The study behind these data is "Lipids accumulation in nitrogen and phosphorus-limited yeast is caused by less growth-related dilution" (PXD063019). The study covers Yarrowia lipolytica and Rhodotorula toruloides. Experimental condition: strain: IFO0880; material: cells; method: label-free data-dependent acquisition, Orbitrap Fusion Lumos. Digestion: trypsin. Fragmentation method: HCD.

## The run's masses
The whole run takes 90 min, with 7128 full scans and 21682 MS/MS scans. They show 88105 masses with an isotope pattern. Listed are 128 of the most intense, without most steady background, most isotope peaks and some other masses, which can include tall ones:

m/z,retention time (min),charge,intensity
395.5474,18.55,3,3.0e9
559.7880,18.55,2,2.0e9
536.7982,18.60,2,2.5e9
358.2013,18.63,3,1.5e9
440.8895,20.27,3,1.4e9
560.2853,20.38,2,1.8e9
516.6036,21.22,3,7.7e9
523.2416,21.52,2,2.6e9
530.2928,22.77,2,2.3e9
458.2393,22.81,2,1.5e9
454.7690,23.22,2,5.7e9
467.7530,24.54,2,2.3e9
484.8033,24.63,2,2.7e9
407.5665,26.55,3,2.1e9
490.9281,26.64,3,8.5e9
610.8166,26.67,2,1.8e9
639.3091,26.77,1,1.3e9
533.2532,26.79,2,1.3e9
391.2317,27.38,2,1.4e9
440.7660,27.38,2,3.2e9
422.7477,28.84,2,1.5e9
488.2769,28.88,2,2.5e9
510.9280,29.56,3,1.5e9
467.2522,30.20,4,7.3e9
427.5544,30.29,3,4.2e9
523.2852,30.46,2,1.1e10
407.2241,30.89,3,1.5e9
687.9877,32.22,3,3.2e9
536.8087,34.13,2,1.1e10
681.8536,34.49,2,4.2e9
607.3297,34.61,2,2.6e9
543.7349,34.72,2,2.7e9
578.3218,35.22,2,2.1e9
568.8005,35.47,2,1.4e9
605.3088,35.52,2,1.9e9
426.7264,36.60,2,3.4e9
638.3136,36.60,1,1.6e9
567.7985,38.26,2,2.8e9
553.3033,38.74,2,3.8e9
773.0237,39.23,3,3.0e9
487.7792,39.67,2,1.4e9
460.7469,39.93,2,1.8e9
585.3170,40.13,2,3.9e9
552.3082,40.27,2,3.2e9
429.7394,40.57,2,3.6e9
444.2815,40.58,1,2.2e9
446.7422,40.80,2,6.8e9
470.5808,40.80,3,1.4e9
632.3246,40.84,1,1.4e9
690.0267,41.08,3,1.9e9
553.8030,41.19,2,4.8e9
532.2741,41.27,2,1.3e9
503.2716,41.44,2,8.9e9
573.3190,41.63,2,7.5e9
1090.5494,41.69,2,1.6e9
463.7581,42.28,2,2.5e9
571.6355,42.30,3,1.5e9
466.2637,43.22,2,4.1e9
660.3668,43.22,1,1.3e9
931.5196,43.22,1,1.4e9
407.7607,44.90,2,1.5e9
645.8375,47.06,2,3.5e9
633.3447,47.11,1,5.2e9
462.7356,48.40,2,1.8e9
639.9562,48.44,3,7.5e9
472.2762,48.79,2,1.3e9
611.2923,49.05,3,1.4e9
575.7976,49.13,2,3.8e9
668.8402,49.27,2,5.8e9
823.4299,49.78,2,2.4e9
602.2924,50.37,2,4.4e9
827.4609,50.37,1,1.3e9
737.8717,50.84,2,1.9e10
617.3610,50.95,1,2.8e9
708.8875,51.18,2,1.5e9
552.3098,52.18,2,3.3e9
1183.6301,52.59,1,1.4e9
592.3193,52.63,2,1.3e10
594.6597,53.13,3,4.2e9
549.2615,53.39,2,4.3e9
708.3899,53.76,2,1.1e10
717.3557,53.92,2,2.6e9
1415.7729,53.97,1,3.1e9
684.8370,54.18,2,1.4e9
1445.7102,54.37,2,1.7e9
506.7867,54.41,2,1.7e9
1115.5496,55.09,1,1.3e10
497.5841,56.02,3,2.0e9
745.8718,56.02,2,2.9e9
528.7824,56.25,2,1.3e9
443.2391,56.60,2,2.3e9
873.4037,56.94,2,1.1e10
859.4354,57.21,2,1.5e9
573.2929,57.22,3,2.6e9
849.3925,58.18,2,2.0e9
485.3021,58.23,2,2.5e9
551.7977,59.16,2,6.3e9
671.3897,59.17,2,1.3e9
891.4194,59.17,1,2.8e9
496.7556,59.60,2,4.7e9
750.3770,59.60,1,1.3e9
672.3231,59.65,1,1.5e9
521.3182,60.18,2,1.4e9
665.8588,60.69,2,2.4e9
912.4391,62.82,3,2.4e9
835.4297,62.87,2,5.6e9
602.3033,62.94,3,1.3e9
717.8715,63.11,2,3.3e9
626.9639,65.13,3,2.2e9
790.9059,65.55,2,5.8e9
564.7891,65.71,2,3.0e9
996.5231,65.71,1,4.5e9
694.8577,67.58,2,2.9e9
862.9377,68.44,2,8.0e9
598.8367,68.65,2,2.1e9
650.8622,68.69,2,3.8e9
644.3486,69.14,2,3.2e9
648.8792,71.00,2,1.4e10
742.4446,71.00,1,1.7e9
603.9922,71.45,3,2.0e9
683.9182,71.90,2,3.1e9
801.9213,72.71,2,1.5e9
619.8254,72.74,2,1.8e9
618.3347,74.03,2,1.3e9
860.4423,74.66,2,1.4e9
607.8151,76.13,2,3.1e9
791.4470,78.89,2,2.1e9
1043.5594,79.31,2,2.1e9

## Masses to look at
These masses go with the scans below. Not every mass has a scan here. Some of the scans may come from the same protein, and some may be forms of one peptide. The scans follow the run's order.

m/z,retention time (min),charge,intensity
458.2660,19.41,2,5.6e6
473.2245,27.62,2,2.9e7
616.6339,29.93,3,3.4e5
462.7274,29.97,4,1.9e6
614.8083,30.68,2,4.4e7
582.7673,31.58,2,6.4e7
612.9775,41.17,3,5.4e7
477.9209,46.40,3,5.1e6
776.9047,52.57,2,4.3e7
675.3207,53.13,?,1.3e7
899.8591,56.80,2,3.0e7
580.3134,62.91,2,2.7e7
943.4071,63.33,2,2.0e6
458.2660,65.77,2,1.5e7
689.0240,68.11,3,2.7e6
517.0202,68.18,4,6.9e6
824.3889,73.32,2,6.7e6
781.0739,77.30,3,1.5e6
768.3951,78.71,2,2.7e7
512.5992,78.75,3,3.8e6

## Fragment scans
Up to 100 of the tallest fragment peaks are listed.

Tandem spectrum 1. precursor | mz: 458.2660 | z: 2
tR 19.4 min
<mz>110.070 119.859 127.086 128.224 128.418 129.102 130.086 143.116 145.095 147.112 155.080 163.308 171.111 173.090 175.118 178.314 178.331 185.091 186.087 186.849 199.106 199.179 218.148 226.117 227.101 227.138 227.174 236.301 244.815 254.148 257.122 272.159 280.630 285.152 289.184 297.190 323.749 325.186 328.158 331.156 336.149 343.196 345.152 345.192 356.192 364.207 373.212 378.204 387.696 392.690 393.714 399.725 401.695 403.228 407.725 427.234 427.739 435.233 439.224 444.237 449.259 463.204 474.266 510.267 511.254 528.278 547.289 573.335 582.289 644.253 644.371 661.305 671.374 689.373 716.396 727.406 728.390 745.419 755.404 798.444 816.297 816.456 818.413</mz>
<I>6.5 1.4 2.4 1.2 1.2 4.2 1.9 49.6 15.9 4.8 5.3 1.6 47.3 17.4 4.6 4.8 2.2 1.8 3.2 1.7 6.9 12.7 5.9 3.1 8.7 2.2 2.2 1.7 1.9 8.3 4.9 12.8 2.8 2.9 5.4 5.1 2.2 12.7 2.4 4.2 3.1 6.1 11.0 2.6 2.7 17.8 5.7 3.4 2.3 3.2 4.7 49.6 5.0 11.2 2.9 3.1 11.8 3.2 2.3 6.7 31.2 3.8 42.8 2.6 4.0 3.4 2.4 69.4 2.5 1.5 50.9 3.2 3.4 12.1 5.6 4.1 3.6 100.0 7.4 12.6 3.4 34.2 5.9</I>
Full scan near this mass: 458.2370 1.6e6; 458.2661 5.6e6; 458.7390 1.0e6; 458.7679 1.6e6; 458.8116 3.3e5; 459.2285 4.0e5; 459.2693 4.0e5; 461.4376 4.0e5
Likeliest peptide: VATAVANAAK [99%]
From: Malic enzyme (FGENESH: predicted gene_5.140, A0A0K3CAF6)
Peak labels: y1-H2O+ 129.102 | y1-NH3+ 130.086 | a2+ 143.116 | int AT-CO 145.095 | y1+ 147.112 | int AT-H2O 155.080 | b2+ 171.111 | int AT 173.090 | int AN 186.087 | y2+ 218.148 | b3-H2O+ 254.148 | int ANA 257.122 | b3+ 272.159 | int VAN 285.152 | y3+ 289.184 | b4-H2O+ 325.186 | int ANAA 328.158 | b4+ 343.196 | int AVAN 356.192 | y8-H2O++ 364.207 | y8++ 373.212 | y9-H2O++ 399.725 | y4+ 403.228 | prec-H2O++ 449.259 | y5+ 474.266 | y6+ 573.335 | y7+ 644.371 | y8-H2O+ 727.406 | y8-NH3+ 728.390 | y8+ 745.419 | y9-H2O+ 798.444 | y9+ 816.456

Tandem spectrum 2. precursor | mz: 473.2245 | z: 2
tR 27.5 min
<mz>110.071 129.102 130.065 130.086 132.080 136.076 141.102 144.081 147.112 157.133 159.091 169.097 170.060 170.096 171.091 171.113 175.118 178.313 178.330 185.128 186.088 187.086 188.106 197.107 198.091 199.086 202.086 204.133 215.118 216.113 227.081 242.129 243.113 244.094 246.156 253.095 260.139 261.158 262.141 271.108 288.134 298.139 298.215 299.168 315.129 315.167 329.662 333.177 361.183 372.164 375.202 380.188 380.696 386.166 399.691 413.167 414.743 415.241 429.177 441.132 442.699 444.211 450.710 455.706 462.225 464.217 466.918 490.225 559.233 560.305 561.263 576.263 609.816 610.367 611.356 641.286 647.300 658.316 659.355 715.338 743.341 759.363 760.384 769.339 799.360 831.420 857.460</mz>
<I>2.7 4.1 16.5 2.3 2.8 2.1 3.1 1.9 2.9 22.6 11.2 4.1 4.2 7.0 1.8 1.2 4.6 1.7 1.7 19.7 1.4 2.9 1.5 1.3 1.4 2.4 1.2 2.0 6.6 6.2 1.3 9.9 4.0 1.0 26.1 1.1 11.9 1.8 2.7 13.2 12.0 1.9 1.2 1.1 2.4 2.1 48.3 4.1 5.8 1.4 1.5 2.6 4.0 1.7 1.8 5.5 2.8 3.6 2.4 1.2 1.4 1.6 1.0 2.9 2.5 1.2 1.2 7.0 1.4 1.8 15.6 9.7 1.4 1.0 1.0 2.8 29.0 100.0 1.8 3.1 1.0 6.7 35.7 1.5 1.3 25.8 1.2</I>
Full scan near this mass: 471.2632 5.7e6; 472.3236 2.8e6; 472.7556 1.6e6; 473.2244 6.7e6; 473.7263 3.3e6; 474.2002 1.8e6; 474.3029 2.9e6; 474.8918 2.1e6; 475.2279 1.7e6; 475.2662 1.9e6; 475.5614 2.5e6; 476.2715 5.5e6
Likeliest peptide: WTPAEDAR [99%]
From: Transcription factor (AAT19DRAFT_11333, A0A2S9ZXW6)
Peak labels: int PA-CO 141.102 | immonium W 159.091 | int PA 169.097 | y1+ 175.118 | y2+ 246.156 | a2+ 260.139 | b2+ 288.134 | int PAE 298.139 | y6++ 329.662 | y3+ 361.183 | y7++ 380.188 | int PAED 413.167 | prec-H2O++ 464.217 | y4+ 490.225 | y5+ 561.263 | y6-NH3+ 641.286 | y6+ 658.316 | y7+ 759.363

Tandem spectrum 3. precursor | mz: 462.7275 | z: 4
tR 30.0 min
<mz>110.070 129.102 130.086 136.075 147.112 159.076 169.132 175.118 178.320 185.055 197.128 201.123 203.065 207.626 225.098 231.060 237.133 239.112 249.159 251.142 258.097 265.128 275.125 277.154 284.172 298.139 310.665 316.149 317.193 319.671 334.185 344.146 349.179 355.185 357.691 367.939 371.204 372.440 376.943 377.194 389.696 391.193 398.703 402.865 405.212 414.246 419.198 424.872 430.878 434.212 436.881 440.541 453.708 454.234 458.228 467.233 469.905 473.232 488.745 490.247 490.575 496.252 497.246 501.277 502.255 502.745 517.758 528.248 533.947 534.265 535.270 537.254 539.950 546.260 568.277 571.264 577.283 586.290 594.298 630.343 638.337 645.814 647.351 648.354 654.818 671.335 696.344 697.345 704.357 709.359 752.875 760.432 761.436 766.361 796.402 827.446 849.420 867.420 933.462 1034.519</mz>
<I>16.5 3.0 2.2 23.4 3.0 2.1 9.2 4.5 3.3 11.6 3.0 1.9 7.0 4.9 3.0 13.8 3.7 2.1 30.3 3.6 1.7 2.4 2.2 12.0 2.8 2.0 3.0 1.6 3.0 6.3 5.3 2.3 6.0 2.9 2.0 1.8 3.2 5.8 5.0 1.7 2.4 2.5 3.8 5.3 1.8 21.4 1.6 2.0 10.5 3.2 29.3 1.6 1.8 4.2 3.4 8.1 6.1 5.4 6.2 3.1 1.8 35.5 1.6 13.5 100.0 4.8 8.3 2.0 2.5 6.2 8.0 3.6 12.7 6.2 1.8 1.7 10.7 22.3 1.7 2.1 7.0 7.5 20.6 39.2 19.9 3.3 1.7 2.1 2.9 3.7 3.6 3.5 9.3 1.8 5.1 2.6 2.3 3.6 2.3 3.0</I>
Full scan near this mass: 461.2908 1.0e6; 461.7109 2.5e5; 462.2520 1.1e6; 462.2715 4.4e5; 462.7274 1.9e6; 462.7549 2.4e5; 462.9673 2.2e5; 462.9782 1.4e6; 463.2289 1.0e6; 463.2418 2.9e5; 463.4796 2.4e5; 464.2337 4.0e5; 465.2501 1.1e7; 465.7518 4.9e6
Likeliest peptide: DDIPVHHTHSAHSPAAR [99%]
From: Transcription factor (AAT19DRAFT_11333, A0A2S9ZXW6)
Peak labels: immonium H 110.070 | int SA 159.076 | int PV-CO 169.132 | y1+ 175.118 | int PV 197.128 | a2+ 203.065 | y4++ 207.626 | int HS 225.098 | b2+ 231.060 | y7+++ 237.133 | int HT 239.112 | y5++ 251.142 | int HH 275.125 | y6-H2O++ 310.665 | a3+ 316.149 | y3+ 317.193 | y6++ 319.671 | int PVH 334.185 | b3+ 344.146 | y7++ 355.185 | y14++++ 376.943 | y14++++ isotope 377.194 | y8-H2O++ 389.696 | y11+++ 391.193 | y8++ 398.703 | y15++++ 405.212 | y4+ 414.246 | y12+++ 436.881 | b8++ 458.228 | y9++ 467.233 | y13+++ 469.905 | y5+ 501.277 | y14+++ 502.255 | y10++ 517.758 | y15+++ 539.950 | y11-H2O++ 577.283 | y11++ 586.290 | y6+ 638.337 | y12-H2O++ 645.814 | y12++ 654.818 | y13++ 704.357 | y14++ 752.875 | b14++ 766.361 | y8+ 796.402 | y9+ 933.462 | y10+ 1034.519

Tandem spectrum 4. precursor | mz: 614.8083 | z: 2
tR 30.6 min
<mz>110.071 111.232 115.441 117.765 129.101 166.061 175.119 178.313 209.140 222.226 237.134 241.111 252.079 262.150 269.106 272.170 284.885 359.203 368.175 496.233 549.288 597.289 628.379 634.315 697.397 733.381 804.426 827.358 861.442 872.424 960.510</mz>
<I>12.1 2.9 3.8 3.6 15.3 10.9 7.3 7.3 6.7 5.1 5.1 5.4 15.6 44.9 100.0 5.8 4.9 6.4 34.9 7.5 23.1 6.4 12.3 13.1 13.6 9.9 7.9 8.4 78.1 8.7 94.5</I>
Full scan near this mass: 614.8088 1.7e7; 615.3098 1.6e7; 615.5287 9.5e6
Likeliest peptide: MHVGAVSAVDSR [99%]
From: Capsular related protein, Esterase, SGNH hydrolase-type domain containing (FGENESH: predicted gene_1.804, A0A0K3C7W3)
Peak labels: immonium H 110.071 | y1+ 175.119 | int HV-CO 209.140 | int HV 237.134 | a2+ 241.111 | y2+ 262.150 | b2+ 269.106 | b3+ 368.175 | b5+ 496.233 | y11++ 549.288 | y6+ 634.315 | y7+ 733.381 | y8+ 804.426 | y9+ 861.442 | y10+ 960.510

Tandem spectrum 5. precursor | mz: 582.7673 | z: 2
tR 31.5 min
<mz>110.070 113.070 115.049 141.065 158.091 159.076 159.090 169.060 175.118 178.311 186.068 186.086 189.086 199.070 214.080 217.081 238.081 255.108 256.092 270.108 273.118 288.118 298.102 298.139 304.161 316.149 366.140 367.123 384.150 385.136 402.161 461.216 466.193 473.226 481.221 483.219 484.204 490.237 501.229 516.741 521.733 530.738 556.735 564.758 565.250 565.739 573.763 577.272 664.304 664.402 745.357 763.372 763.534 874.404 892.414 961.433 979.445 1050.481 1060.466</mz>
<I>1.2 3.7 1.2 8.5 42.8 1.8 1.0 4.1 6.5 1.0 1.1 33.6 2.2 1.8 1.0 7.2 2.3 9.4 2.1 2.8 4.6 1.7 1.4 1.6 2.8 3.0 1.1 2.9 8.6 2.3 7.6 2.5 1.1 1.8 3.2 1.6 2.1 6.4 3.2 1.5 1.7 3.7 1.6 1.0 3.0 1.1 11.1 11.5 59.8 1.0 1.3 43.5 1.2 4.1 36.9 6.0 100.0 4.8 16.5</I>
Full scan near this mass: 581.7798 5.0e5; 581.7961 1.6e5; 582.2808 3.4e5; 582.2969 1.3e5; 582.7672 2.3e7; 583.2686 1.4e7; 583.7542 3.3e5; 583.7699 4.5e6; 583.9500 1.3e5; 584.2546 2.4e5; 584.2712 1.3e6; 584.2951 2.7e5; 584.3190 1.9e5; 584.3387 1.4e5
Likeliest peptide: NASEVSSWER [99%]
From: Malic enzyme (FGENESH: predicted gene_5.140, A0A0K3CAF6)
Peak labels: int AS-H2O 141.065 | a2+ 158.091 | int AS 159.076 | immonium W 159.090 | b2-NH3+ 169.060 | y1+ 175.118 | b2+ 186.086 | int SE-CO 189.086 | int SE-H2O 199.070 | int SE 217.081 | b3-H2O+ 255.108 | b3-NH3+ 256.092 | int ASE-H2O 270.108 | b3+ 273.118 | int ASE 288.118 | int SEV-H2O 298.139 | y2+ 304.161 | int SEV 316.149 | b4-H2O+ 384.150 | b4-NH3+ 385.136 | b4+ 402.161 | y8-H2O++ 481.221 | b5-H2O+ 483.219 | b5-NH3+ 484.204 | y3+ 490.237 | b5+ 501.229 | y9-H2O++ 516.741 | prec-H2O++ 573.763 | y4+ 577.272 | y5+ 664.304 | y6-H2O+ 745.357 | y6+ 763.372 | y7-H2O+ 874.404 | y7+ 892.414 | y8-H2O+ 961.433 | y8+ 979.445 | y9+ 1050.481

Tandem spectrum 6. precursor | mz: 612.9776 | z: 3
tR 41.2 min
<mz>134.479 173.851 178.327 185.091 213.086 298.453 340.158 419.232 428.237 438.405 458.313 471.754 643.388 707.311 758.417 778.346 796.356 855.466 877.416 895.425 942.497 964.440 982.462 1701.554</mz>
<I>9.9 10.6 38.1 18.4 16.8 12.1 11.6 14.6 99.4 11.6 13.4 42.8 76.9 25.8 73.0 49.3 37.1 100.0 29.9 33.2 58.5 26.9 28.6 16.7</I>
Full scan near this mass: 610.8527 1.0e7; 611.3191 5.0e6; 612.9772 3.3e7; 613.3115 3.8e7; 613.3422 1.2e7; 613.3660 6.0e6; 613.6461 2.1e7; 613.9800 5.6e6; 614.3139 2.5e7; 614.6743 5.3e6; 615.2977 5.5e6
Likeliest peptide: ETAGHTQAVSPDGGAGLLR [90%]
From: Carboxypeptidase (AAT19DRAFT_15894, A0A2T0A546)
Peak labels: int SP 185.091 | b2-H2O+ 213.086 | y9-H2O++ 419.232 | y9++ 428.237 | y4+ 458.313 | y10++ 471.754 | y7+ 643.388 | b7-H2O+ 707.311 | y8+ 758.417 | b8-H2O+ 778.346 | b8+ 796.356 | y9+ 855.466 | b9-H2O+ 877.416 | b9+ 895.425 | y10+ 942.497 | b10-H2O+ 964.440 | b10+ 982.462

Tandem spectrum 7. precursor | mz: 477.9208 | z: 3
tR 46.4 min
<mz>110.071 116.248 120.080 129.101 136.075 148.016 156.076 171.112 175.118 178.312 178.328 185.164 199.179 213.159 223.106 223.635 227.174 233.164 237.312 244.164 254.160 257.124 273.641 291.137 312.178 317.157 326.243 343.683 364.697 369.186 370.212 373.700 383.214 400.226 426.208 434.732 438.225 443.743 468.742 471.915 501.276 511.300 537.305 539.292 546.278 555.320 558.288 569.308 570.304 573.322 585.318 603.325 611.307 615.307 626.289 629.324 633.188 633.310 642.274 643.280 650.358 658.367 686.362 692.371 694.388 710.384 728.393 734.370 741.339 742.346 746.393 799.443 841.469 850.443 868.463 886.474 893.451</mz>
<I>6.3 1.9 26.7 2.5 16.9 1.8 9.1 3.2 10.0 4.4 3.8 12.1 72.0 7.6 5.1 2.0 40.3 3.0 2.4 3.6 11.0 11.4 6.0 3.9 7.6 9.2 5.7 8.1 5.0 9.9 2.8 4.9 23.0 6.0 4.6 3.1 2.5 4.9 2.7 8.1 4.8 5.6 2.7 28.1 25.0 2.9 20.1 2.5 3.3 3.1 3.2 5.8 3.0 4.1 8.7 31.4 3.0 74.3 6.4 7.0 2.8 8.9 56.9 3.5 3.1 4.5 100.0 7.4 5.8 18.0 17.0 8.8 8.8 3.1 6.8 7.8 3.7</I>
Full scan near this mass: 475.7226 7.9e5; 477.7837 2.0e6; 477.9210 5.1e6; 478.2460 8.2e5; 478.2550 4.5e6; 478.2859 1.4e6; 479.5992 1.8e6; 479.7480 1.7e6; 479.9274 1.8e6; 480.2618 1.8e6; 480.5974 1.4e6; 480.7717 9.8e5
Likeliest peptide: RPDGLFLSYAHR [99%]
From: Malic enzyme (FGENESH: predicted gene_5.140, A0A0K3CAF6)
Peak labels: immonium H 110.071 | immonium F 120.080 | immonium Y 136.075 | int GL 171.112 | y1+ 175.118 | b2+ 254.160 | y4++ 273.641 | y2+ 312.178 | y5++ 317.157 | b6++ 343.683 | y6-H2O++ 364.697 | b3+ 369.186 | y6++ 373.700 | y3+ 383.214 | b7++ 400.226 | b4+ 426.208 | b8-H2O++ 434.732 | y7-H2O++ 438.225 | b8++ 443.743 | prec-H2O+++ 471.915 | a5+ 511.300 | b5+ 539.292 | y4+ 546.278 | y5-H2O+ 615.307 | b11++ 629.324 | y5+ 633.310 | a6+ 658.367 | b6+ 686.362 | y6+ 746.393 | b7+ 799.443 | b8-H2O+ 868.463 | b8+ 886.474 | y7+ 893.451

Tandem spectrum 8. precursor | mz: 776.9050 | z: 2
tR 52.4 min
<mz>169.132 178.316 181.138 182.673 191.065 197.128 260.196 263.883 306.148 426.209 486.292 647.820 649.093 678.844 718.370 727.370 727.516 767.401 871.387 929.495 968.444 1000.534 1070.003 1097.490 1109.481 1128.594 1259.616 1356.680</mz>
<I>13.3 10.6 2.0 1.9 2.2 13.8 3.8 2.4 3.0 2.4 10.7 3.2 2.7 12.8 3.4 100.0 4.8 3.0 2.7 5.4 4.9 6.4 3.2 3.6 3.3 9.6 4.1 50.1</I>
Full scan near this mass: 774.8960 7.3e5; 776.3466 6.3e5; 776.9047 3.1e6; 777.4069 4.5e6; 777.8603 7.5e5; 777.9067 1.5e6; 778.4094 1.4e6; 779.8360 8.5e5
Likeliest peptide: VPPMGAASAGVEPELK [99%]
From: BY PROTMAP: gi|647398612|emb|CDR42669.1| RHTO0S07e02762g2_1 [Rhodosporidium toruloides] (FGENESH: predicted gene_7.59, A0A0K3CFU7)
Peak labels: a2+ 169.132 | b2+ 197.128 | y2+ 260.196 | y4+ 486.292 | y14++ 678.844 | y15-H2O++ 718.370 | y15++ 727.370 | y9+ 929.495 | y10+ 1000.534 | y12+ 1128.594 | y13+ 1259.616 | y14+ 1356.680

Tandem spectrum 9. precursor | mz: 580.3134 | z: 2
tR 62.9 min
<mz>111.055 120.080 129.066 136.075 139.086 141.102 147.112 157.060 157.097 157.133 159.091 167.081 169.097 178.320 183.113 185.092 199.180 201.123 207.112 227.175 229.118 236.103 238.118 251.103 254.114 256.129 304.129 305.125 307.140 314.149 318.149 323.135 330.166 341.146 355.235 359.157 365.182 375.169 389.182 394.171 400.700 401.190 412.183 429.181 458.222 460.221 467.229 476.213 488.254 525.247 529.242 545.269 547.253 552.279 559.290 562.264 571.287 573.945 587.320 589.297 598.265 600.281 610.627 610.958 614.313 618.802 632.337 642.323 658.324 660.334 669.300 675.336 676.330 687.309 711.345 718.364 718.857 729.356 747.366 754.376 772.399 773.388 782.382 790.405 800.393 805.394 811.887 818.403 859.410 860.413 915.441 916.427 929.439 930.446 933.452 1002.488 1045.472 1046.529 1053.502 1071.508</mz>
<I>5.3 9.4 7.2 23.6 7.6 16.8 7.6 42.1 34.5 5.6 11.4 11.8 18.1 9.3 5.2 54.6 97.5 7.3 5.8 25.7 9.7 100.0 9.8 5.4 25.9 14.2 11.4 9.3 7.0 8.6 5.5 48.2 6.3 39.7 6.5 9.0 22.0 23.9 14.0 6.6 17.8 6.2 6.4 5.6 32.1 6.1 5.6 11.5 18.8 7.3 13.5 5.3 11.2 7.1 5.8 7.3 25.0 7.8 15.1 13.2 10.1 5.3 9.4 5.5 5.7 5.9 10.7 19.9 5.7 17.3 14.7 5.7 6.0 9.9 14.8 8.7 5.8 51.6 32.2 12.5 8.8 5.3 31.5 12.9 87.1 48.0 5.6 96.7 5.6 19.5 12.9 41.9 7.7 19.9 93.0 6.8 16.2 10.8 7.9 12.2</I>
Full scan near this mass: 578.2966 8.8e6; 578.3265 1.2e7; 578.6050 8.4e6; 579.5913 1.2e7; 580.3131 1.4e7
Likeliest peptide: LIQSMVIC[+125.0477]K [99%]
From: Phytanoyl-CoA dioxygenase (AAT19DRAFT_11209, A0A2S9ZXH1)
Peak labels: y1+ 147.112 | a2+ 199.180 | b2+ 227.175 | int SMV 318.149 | b3+ 355.235 | y2+ 375.169 | y7-H2O++ 458.222 | int IQSM 460.221 | y7++ 467.229 | y3+ 488.254 | y4+ 587.320 | y5+ 718.364 | y6+ 805.394 | y7-H2O+ 915.441 | y7-NH3+ 916.427 | y7+ 933.452 | y8+ 1046.529

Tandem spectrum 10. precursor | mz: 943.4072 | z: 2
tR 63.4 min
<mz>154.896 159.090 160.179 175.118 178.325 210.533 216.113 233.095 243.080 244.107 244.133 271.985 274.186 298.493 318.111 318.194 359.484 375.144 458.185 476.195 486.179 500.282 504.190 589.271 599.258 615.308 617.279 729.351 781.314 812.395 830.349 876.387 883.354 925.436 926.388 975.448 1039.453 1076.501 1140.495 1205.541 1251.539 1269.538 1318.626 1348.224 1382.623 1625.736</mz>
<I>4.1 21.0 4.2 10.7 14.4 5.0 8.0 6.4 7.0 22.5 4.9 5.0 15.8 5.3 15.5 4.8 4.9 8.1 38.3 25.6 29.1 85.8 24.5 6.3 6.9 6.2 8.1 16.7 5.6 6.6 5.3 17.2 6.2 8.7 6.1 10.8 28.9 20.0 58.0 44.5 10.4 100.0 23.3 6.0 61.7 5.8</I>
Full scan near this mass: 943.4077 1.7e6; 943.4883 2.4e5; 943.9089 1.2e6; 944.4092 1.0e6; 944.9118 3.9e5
Likeliest peptide: EMGWIETYM[+15.9949]NDPEVR [99%]
From: Carboxypeptidase (AAT19DRAFT_15894, A0A2T0A546)
Peak labels: immonium W 159.090 | y1+ 175.118 | int GW-CO 216.113 | a2+ 233.095 | b2-H2O+ 243.080 | int GW 244.107 | y2+ 274.186 | b3+ 318.111 | a4+ 476.195 | b4-H2O+ 486.179 | y4+ 500.282 | b4+ 504.190 | b5-H2O+ 599.258 | y5+ 615.308 | b5+ 617.279 | y6+ 729.351 | y7+ 876.387 | y8-CH4SO+ 975.448 | y8+ 1039.453 | y9-CH4SO+ 1076.501 | y9+ 1140.495 | y10-CH4SO+ 1205.541 | y10-H2O+ 1251.539 | y10+ 1269.538 | y11-CH4SO+ 1318.626 | y11+ 1382.623 | y13+ 1625.736

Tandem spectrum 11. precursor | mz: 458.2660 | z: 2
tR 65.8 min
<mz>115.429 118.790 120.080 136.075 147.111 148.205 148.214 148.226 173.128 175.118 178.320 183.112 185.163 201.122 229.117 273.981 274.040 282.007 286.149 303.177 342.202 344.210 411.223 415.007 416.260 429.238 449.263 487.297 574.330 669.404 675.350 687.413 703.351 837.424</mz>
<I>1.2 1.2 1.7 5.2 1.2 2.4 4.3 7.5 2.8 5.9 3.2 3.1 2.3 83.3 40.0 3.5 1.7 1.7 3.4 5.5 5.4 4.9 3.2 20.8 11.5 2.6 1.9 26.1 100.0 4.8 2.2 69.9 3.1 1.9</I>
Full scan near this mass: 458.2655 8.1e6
Likeliest peptide: DLLSALQR [99%]
From: Transcription factor (AAT19DRAFT_11333, A0A2S9ZXW6)
Peak labels: y1+ 175.118 | a2+ 201.122 | b2+ 229.117 | y2-NH3+ 286.149 | y2+ 303.177 | b3+ 342.202 | y6++ 344.210 | b4-H2O+ 411.223 | y3+ 416.260 | b4+ 429.238 | prec-H2O++ 449.263 | y4+ 487.297 | y5+ 574.330 | y6-H2O+ 669.404 | y6+ 687.413

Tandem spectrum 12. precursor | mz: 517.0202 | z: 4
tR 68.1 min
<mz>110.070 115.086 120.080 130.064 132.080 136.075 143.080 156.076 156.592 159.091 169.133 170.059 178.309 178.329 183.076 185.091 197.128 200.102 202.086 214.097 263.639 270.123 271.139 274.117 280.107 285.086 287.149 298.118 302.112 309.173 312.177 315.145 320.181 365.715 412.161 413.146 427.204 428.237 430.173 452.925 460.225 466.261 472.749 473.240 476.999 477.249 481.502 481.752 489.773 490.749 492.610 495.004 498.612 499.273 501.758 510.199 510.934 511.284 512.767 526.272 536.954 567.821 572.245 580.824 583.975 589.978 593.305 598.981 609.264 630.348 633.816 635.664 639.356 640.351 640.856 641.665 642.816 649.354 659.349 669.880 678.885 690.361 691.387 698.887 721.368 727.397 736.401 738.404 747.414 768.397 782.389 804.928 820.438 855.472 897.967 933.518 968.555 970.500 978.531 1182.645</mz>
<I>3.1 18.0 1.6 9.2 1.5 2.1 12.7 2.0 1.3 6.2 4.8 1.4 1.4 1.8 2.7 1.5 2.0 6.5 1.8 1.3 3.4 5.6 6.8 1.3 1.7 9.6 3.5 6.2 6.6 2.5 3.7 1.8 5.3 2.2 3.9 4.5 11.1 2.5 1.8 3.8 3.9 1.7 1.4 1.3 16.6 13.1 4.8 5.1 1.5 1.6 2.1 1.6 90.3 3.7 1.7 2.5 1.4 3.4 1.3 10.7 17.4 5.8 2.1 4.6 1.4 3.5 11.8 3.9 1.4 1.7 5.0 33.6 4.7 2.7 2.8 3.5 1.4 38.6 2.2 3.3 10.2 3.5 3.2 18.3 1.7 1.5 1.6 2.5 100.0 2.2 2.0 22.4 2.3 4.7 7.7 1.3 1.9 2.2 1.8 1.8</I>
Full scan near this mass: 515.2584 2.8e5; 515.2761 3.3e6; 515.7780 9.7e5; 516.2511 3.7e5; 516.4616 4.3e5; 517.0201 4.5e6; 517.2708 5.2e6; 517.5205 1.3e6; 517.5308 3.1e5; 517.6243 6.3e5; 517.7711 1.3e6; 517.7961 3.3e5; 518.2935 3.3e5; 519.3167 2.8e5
Likeliest peptide: AAQWDPVYRPLELVDRH [99%]
From: Malic enzyme (FGENESH: predicted gene_5.140, A0A0K3CAF6)
Peak labels: immonium H 110.070 | a2+ 115.086 | immonium Y 136.075 | b2+ 143.080 | y1+ 156.076 | y2++ 156.592 | immonium W 159.091 | int PV-CO 169.133 | int PV 197.128 | int AQ 200.102 | y4++ 263.639 | b3+ 271.139 | int WD-CO 274.117 | int QW-CO 287.149 | int WD 302.112 | y2+ 312.177 | int QW 315.145 | y5++ 320.181 | y3+ 427.204 | int QWD 430.173 | y11+++ 466.261 | y15++++ 481.502 | y15++++ isotope 481.752 | y8++ 489.773 | y12+++ 498.612 | prec-NH3++++ 512.767 | y4+ 526.272 | y13+++ 536.954 | y9++ 567.821 | b5+ 572.245 | y14+++ 598.981 | y5+ 639.356 | y10-H2O++ 640.351 | y10-H2O++ isotope 640.856 | y15+++ 641.665 | y10++ 649.354 | y11++ 698.887 | y12-H2O++ 738.404 | y12++ 747.414 | y6+ 768.397 | y13++ 804.928 | y14++ 897.967 | y8+ 978.531

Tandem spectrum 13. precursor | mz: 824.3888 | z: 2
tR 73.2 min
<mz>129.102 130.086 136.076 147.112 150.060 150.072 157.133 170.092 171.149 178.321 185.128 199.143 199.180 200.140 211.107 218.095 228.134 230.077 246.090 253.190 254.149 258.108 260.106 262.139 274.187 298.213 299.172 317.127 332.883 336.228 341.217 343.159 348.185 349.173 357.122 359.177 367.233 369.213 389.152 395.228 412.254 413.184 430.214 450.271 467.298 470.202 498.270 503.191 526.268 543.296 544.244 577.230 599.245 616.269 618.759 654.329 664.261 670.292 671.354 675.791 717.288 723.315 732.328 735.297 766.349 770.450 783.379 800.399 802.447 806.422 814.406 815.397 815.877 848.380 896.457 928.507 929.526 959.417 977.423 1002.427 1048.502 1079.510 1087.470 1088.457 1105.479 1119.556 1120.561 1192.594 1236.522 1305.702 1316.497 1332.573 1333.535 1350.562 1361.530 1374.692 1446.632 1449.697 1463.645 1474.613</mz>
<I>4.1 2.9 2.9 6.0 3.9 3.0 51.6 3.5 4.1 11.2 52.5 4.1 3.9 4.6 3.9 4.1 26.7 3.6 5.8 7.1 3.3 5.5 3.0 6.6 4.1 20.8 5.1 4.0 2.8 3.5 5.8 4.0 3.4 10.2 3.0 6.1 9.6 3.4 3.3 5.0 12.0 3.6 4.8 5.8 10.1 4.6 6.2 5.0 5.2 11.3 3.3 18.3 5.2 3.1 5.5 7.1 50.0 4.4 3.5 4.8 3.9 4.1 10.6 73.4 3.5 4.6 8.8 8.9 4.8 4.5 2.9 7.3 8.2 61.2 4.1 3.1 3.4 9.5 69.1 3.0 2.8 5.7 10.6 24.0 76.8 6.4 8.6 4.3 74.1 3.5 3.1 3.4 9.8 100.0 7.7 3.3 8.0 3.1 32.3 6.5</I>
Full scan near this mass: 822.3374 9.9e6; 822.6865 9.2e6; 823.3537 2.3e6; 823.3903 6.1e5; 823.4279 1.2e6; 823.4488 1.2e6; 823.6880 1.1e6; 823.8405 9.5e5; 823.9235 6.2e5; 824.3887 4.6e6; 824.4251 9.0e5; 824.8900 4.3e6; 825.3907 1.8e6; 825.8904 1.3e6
Likeliest peptide: ALLNMQEIASC[+125.0477]SDK [99%]
From: Pyruvate/Phosphoenolpyruvate kinase-like domain-containing protein (AAT19DRAFT_9822, A0A2T0A116)
Peak labels: y1-H2O+ 129.102 | y1-NH3+ 130.086 | y1+ 147.112 | a2+ 157.133 | b2+ 185.128 | int LN-CO 200.140 | int NM-CO 218.095 | int LN 228.134 | int NM 246.090 | int QE 258.108 | int MQ 260.106 | y2+ 262.139 | b3+ 298.213 | int LLN 341.217 | y3+ 349.173 | int LNM 359.177 | b4-NH3+ 395.228 | b4+ 412.254 | int NMQE 503.191 | b5-NH3+ 526.268 | b5+ 543.296 | y9-H2O++ 544.244 | y4+ 577.230 | y10++ 618.759 | b6-NH3+ 654.329 | y5+ 664.261 | b6+ 671.354 | y11++ 675.791 | y6-H2O+ 717.288 | y12-H2O++ 723.315 | y12++ 732.328 | y6+ 735.297 | b7+ 800.399 | prec-NH3++ 815.877 | y7+ 848.380 | b8-NH3+ 896.457 | y8-H2O+ 959.417 | y8+ 977.423 | y9-H2O+ 1087.470 | y9-NH3+ 1088.457 | y9+ 1105.479 | y10+ 1236.522 | y11-NH3+ 1333.535 | y11+ 1350.562 | y12-NH3+ 1446.632 | y12+ 1463.645

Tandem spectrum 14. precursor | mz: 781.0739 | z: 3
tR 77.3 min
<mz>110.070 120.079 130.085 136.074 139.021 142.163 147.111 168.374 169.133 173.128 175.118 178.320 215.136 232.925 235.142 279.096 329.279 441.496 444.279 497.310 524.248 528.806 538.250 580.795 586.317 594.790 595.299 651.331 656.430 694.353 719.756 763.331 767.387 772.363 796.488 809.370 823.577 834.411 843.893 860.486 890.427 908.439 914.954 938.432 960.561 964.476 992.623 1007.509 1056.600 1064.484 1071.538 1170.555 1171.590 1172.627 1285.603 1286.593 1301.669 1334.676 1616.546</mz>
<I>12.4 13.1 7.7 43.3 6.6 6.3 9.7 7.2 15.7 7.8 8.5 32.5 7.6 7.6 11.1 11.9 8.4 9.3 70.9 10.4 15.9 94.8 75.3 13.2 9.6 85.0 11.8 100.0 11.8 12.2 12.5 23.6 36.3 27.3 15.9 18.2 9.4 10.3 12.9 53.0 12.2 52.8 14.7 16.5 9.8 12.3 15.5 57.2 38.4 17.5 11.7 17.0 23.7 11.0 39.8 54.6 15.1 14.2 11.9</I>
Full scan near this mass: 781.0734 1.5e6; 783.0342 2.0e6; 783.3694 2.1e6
Likeliest peptide: ITEGHGVDVVYDPVGM[+15.9949]IVPSLK [99%]
From: Zinc-binding alcohol dehydrogenase (Rt10032_c20g6370, A0A511KPQ7)
Peak labels: immonium H 110.070 | y1-NH3+ 130.085 | immonium Y 136.074 | y1+ 147.111 | b2+ 215.136 | int YD 279.096 | y4+ 444.279 | y10++ 528.806 | b5+ 538.250 | y11++ 586.317 | y6+ 656.430 | b7+ 694.353 | y8-CH4SO+ 796.488 | b8+ 809.370 | y8+ 860.486 | b9-H2O+ 890.427 | b9+ 908.439 | b10+ 1007.509 | y10+ 1056.600 | b11+ 1170.555 | b12+ 1285.603 | y12+ 1334.676

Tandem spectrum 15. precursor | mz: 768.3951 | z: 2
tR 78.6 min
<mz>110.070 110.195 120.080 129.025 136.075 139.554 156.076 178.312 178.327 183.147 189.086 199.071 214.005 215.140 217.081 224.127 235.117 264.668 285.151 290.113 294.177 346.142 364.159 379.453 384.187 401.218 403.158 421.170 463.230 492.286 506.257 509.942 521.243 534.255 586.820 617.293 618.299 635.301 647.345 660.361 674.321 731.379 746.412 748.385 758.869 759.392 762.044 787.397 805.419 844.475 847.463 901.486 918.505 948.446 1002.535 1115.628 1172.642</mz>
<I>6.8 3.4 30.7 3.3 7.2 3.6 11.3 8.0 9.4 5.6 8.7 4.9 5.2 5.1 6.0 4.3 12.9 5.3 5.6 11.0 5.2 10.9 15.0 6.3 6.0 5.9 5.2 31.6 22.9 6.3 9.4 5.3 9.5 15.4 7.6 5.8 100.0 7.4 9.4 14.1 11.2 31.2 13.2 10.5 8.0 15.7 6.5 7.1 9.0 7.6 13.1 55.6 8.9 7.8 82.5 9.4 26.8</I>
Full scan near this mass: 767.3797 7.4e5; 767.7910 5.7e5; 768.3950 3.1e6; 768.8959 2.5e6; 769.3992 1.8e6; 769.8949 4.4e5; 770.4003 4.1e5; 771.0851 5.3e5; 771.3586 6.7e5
Likeliest peptide: DTFGLTGLLPHEVH [99%]
From: Malic enzyme (FGENESH: predicted gene_5.140, A0A0K3CAF6)
Peak labels: immonium H 110.070 | immonium F 120.080 | y1+ 156.076 | a2+ 189.086 | b2-H2O+ 199.071 | int LT 215.140 | b2+ 217.081 | int PH 235.117 | b3-H2O+ 346.142 | int PHE 364.159 | y3+ 384.187 | b4-H2O+ 403.158 | b4+ 421.170 | int PHEV 463.230 | a5+ 506.257 | y4+ 521.243 | b5+ 534.255 | y11++ 586.820 | b6-H2O+ 617.293 | y5+ 618.299 | b6+ 635.301 | y12++ 660.361 | b7-H2O+ 674.321 | y6+ 731.379 | prec-H2O++ 759.392 | b8-H2O+ 787.397 | b8+ 805.419 | y7+ 844.475 | y8+ 901.486 | b9+ 918.505 | y9+ 1002.535 | y10+ 1115.628 | y11+ 1172.642

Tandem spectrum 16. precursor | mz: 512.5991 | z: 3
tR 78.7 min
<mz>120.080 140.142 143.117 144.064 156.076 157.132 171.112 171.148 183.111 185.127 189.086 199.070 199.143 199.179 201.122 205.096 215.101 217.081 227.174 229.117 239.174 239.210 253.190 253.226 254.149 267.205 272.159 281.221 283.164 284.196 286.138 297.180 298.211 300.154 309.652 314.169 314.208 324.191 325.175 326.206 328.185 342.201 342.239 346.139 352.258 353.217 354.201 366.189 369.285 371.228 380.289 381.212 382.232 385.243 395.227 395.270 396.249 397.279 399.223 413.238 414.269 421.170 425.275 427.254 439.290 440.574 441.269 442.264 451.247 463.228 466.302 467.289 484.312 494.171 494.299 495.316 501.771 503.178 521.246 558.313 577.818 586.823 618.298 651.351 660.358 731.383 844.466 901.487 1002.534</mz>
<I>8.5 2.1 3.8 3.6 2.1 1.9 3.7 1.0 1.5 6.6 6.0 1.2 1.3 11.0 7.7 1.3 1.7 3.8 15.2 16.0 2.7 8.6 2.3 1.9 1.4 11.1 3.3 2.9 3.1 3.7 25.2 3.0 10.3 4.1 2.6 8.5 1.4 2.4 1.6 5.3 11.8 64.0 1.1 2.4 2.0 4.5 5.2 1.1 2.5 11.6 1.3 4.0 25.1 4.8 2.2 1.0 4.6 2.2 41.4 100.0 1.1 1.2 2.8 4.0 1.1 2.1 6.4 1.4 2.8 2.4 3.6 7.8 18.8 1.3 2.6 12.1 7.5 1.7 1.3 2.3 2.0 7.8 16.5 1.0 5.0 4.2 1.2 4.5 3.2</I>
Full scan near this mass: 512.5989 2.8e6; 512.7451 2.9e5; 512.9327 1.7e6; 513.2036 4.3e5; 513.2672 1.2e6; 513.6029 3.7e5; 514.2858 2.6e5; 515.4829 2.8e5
Same neutral mass as scan 15, in a different charge state and at about the same time. The peaks in common include scan 15's y4+, y5+, y6+, y7+, y8+, y9+, y11++ and y12++.
Likeliest peptide: DTFGLTGLLPHEVH [90%]
From: Malic enzyme (FGENESH: predicted gene_5.140, A0A0K3CAF6)
Peak labels: immonium F 120.080 | y1+ 156.076 | a2+ 189.086 | b2-H2O+ 199.070 | b2+ 217.081 | y5++ 309.652 | b3-H2O+ 346.139 | b4+ 421.170 | y12+++ 440.574 | y8++ 451.247 | y9++ 501.771 | y4+ 521.246 | y10++ 558.313 | y11-H2O++ 577.818 | y11++ 586.823 | y5+ 618.298 | y12-H2O++ 651.351 | y12++ 660.358 | y6+ 731.383 | y7+ 844.466 | y8+ 901.487 | y9+ 1002.534

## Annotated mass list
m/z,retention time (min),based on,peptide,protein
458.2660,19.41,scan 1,VATAVANAAK,Malic enzyme (A0A0K3CAF6)
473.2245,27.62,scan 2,WTPAEDAR,Transcription factor (A0A2S9ZXW6)
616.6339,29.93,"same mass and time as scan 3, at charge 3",DDIPVHHTHSAHSPAAR,Transcription factor (A0A2S9ZXW6)
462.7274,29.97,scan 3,DDIPVHHTHSAHSPAAR,Transcription factor (A0A2S9ZXW6)
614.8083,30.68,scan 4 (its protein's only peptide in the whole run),MHVGAVSAVDSR,"Capsular related protein, Esterase, SGNH hydrolase-type domain containing (A0A0K3C7W3) (rests on one peptide)"
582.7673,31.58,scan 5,NASEVSSWER,Malic enzyme (A0A0K3CAF6)
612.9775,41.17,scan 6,ETAGHTQAVSPDGGAGLLR,Carboxypeptidase (A0A2T0A546)
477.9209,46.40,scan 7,RPDGLFLSYAHR,Malic enzyme (A0A0K3CAF6)
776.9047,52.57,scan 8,VPPMGAASAGVEPELK,BY PROTMAP: gi|647398612|emb|CDR42669.1| RHTO0S07e02762g2_1 [Rhodosporidium toruloides] (A0A0K3CFU7)
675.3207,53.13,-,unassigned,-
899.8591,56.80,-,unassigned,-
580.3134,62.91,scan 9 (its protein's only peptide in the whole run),LIQSMVIC[+125.0477]K,Phytanoyl-CoA dioxygenase (A0A2S9ZXH1) (rests on one peptide)
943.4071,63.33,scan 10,EMGWIETYM[+15.9949]NDPEVR,Carboxypeptidase (A0A2T0A546)
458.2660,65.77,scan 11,DLLSALQR,Transcription factor (A0A2S9ZXW6)
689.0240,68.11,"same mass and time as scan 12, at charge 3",AAQWDPVYRPLELVDRH,Malic enzyme (A0A0K3CAF6)
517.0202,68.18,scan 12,AAQWDPVYRPLELVDRH,Malic enzyme (A0A0K3CAF6)
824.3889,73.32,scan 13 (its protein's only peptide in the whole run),ALLNMQEIASC[+125.0477]SDK,Pyruvate/Phosphoenolpyruvate kinase-like domain-containing protein (A0A2T0A116) (rests on one peptide)
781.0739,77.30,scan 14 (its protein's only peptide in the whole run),ITEGHGVDVVYDPVGM[+15.9949]IVPSLK,Zinc-binding alcohol dehydrogenase (A0A511KPQ7) (rests on one peptide)
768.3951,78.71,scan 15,DTFGLTGLLPHEVH,Malic enzyme (A0A0K3CAF6)
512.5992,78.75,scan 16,DTFGLTGLLPHEVH,Malic enzyme (A0A0K3CAF6)

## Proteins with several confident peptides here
- Scans 1, 5, 7, 12, 15 and 16: 5 peptides of Malic enzyme (FGENESH: predicted gene_5.140, A0A0K3CAF6). These scans cover residues 100-113, 183-194, 423-432, 589-598 and 618-634 of its 634 residues.
- Scans 2, 3 and 11: 3 peptides of Transcription factor (AAT19DRAFT_11333, A0A2S9ZXW6). These scans cover residues 2-18, 205-212 and 763-770 of its 819 residues.
- Scans 6 and 10: 2 peptides of Carboxypeptidase (AAT19DRAFT_15894, A0A2T0A546). These scans cover residues 422-436 and 526-544 of its 577 residues.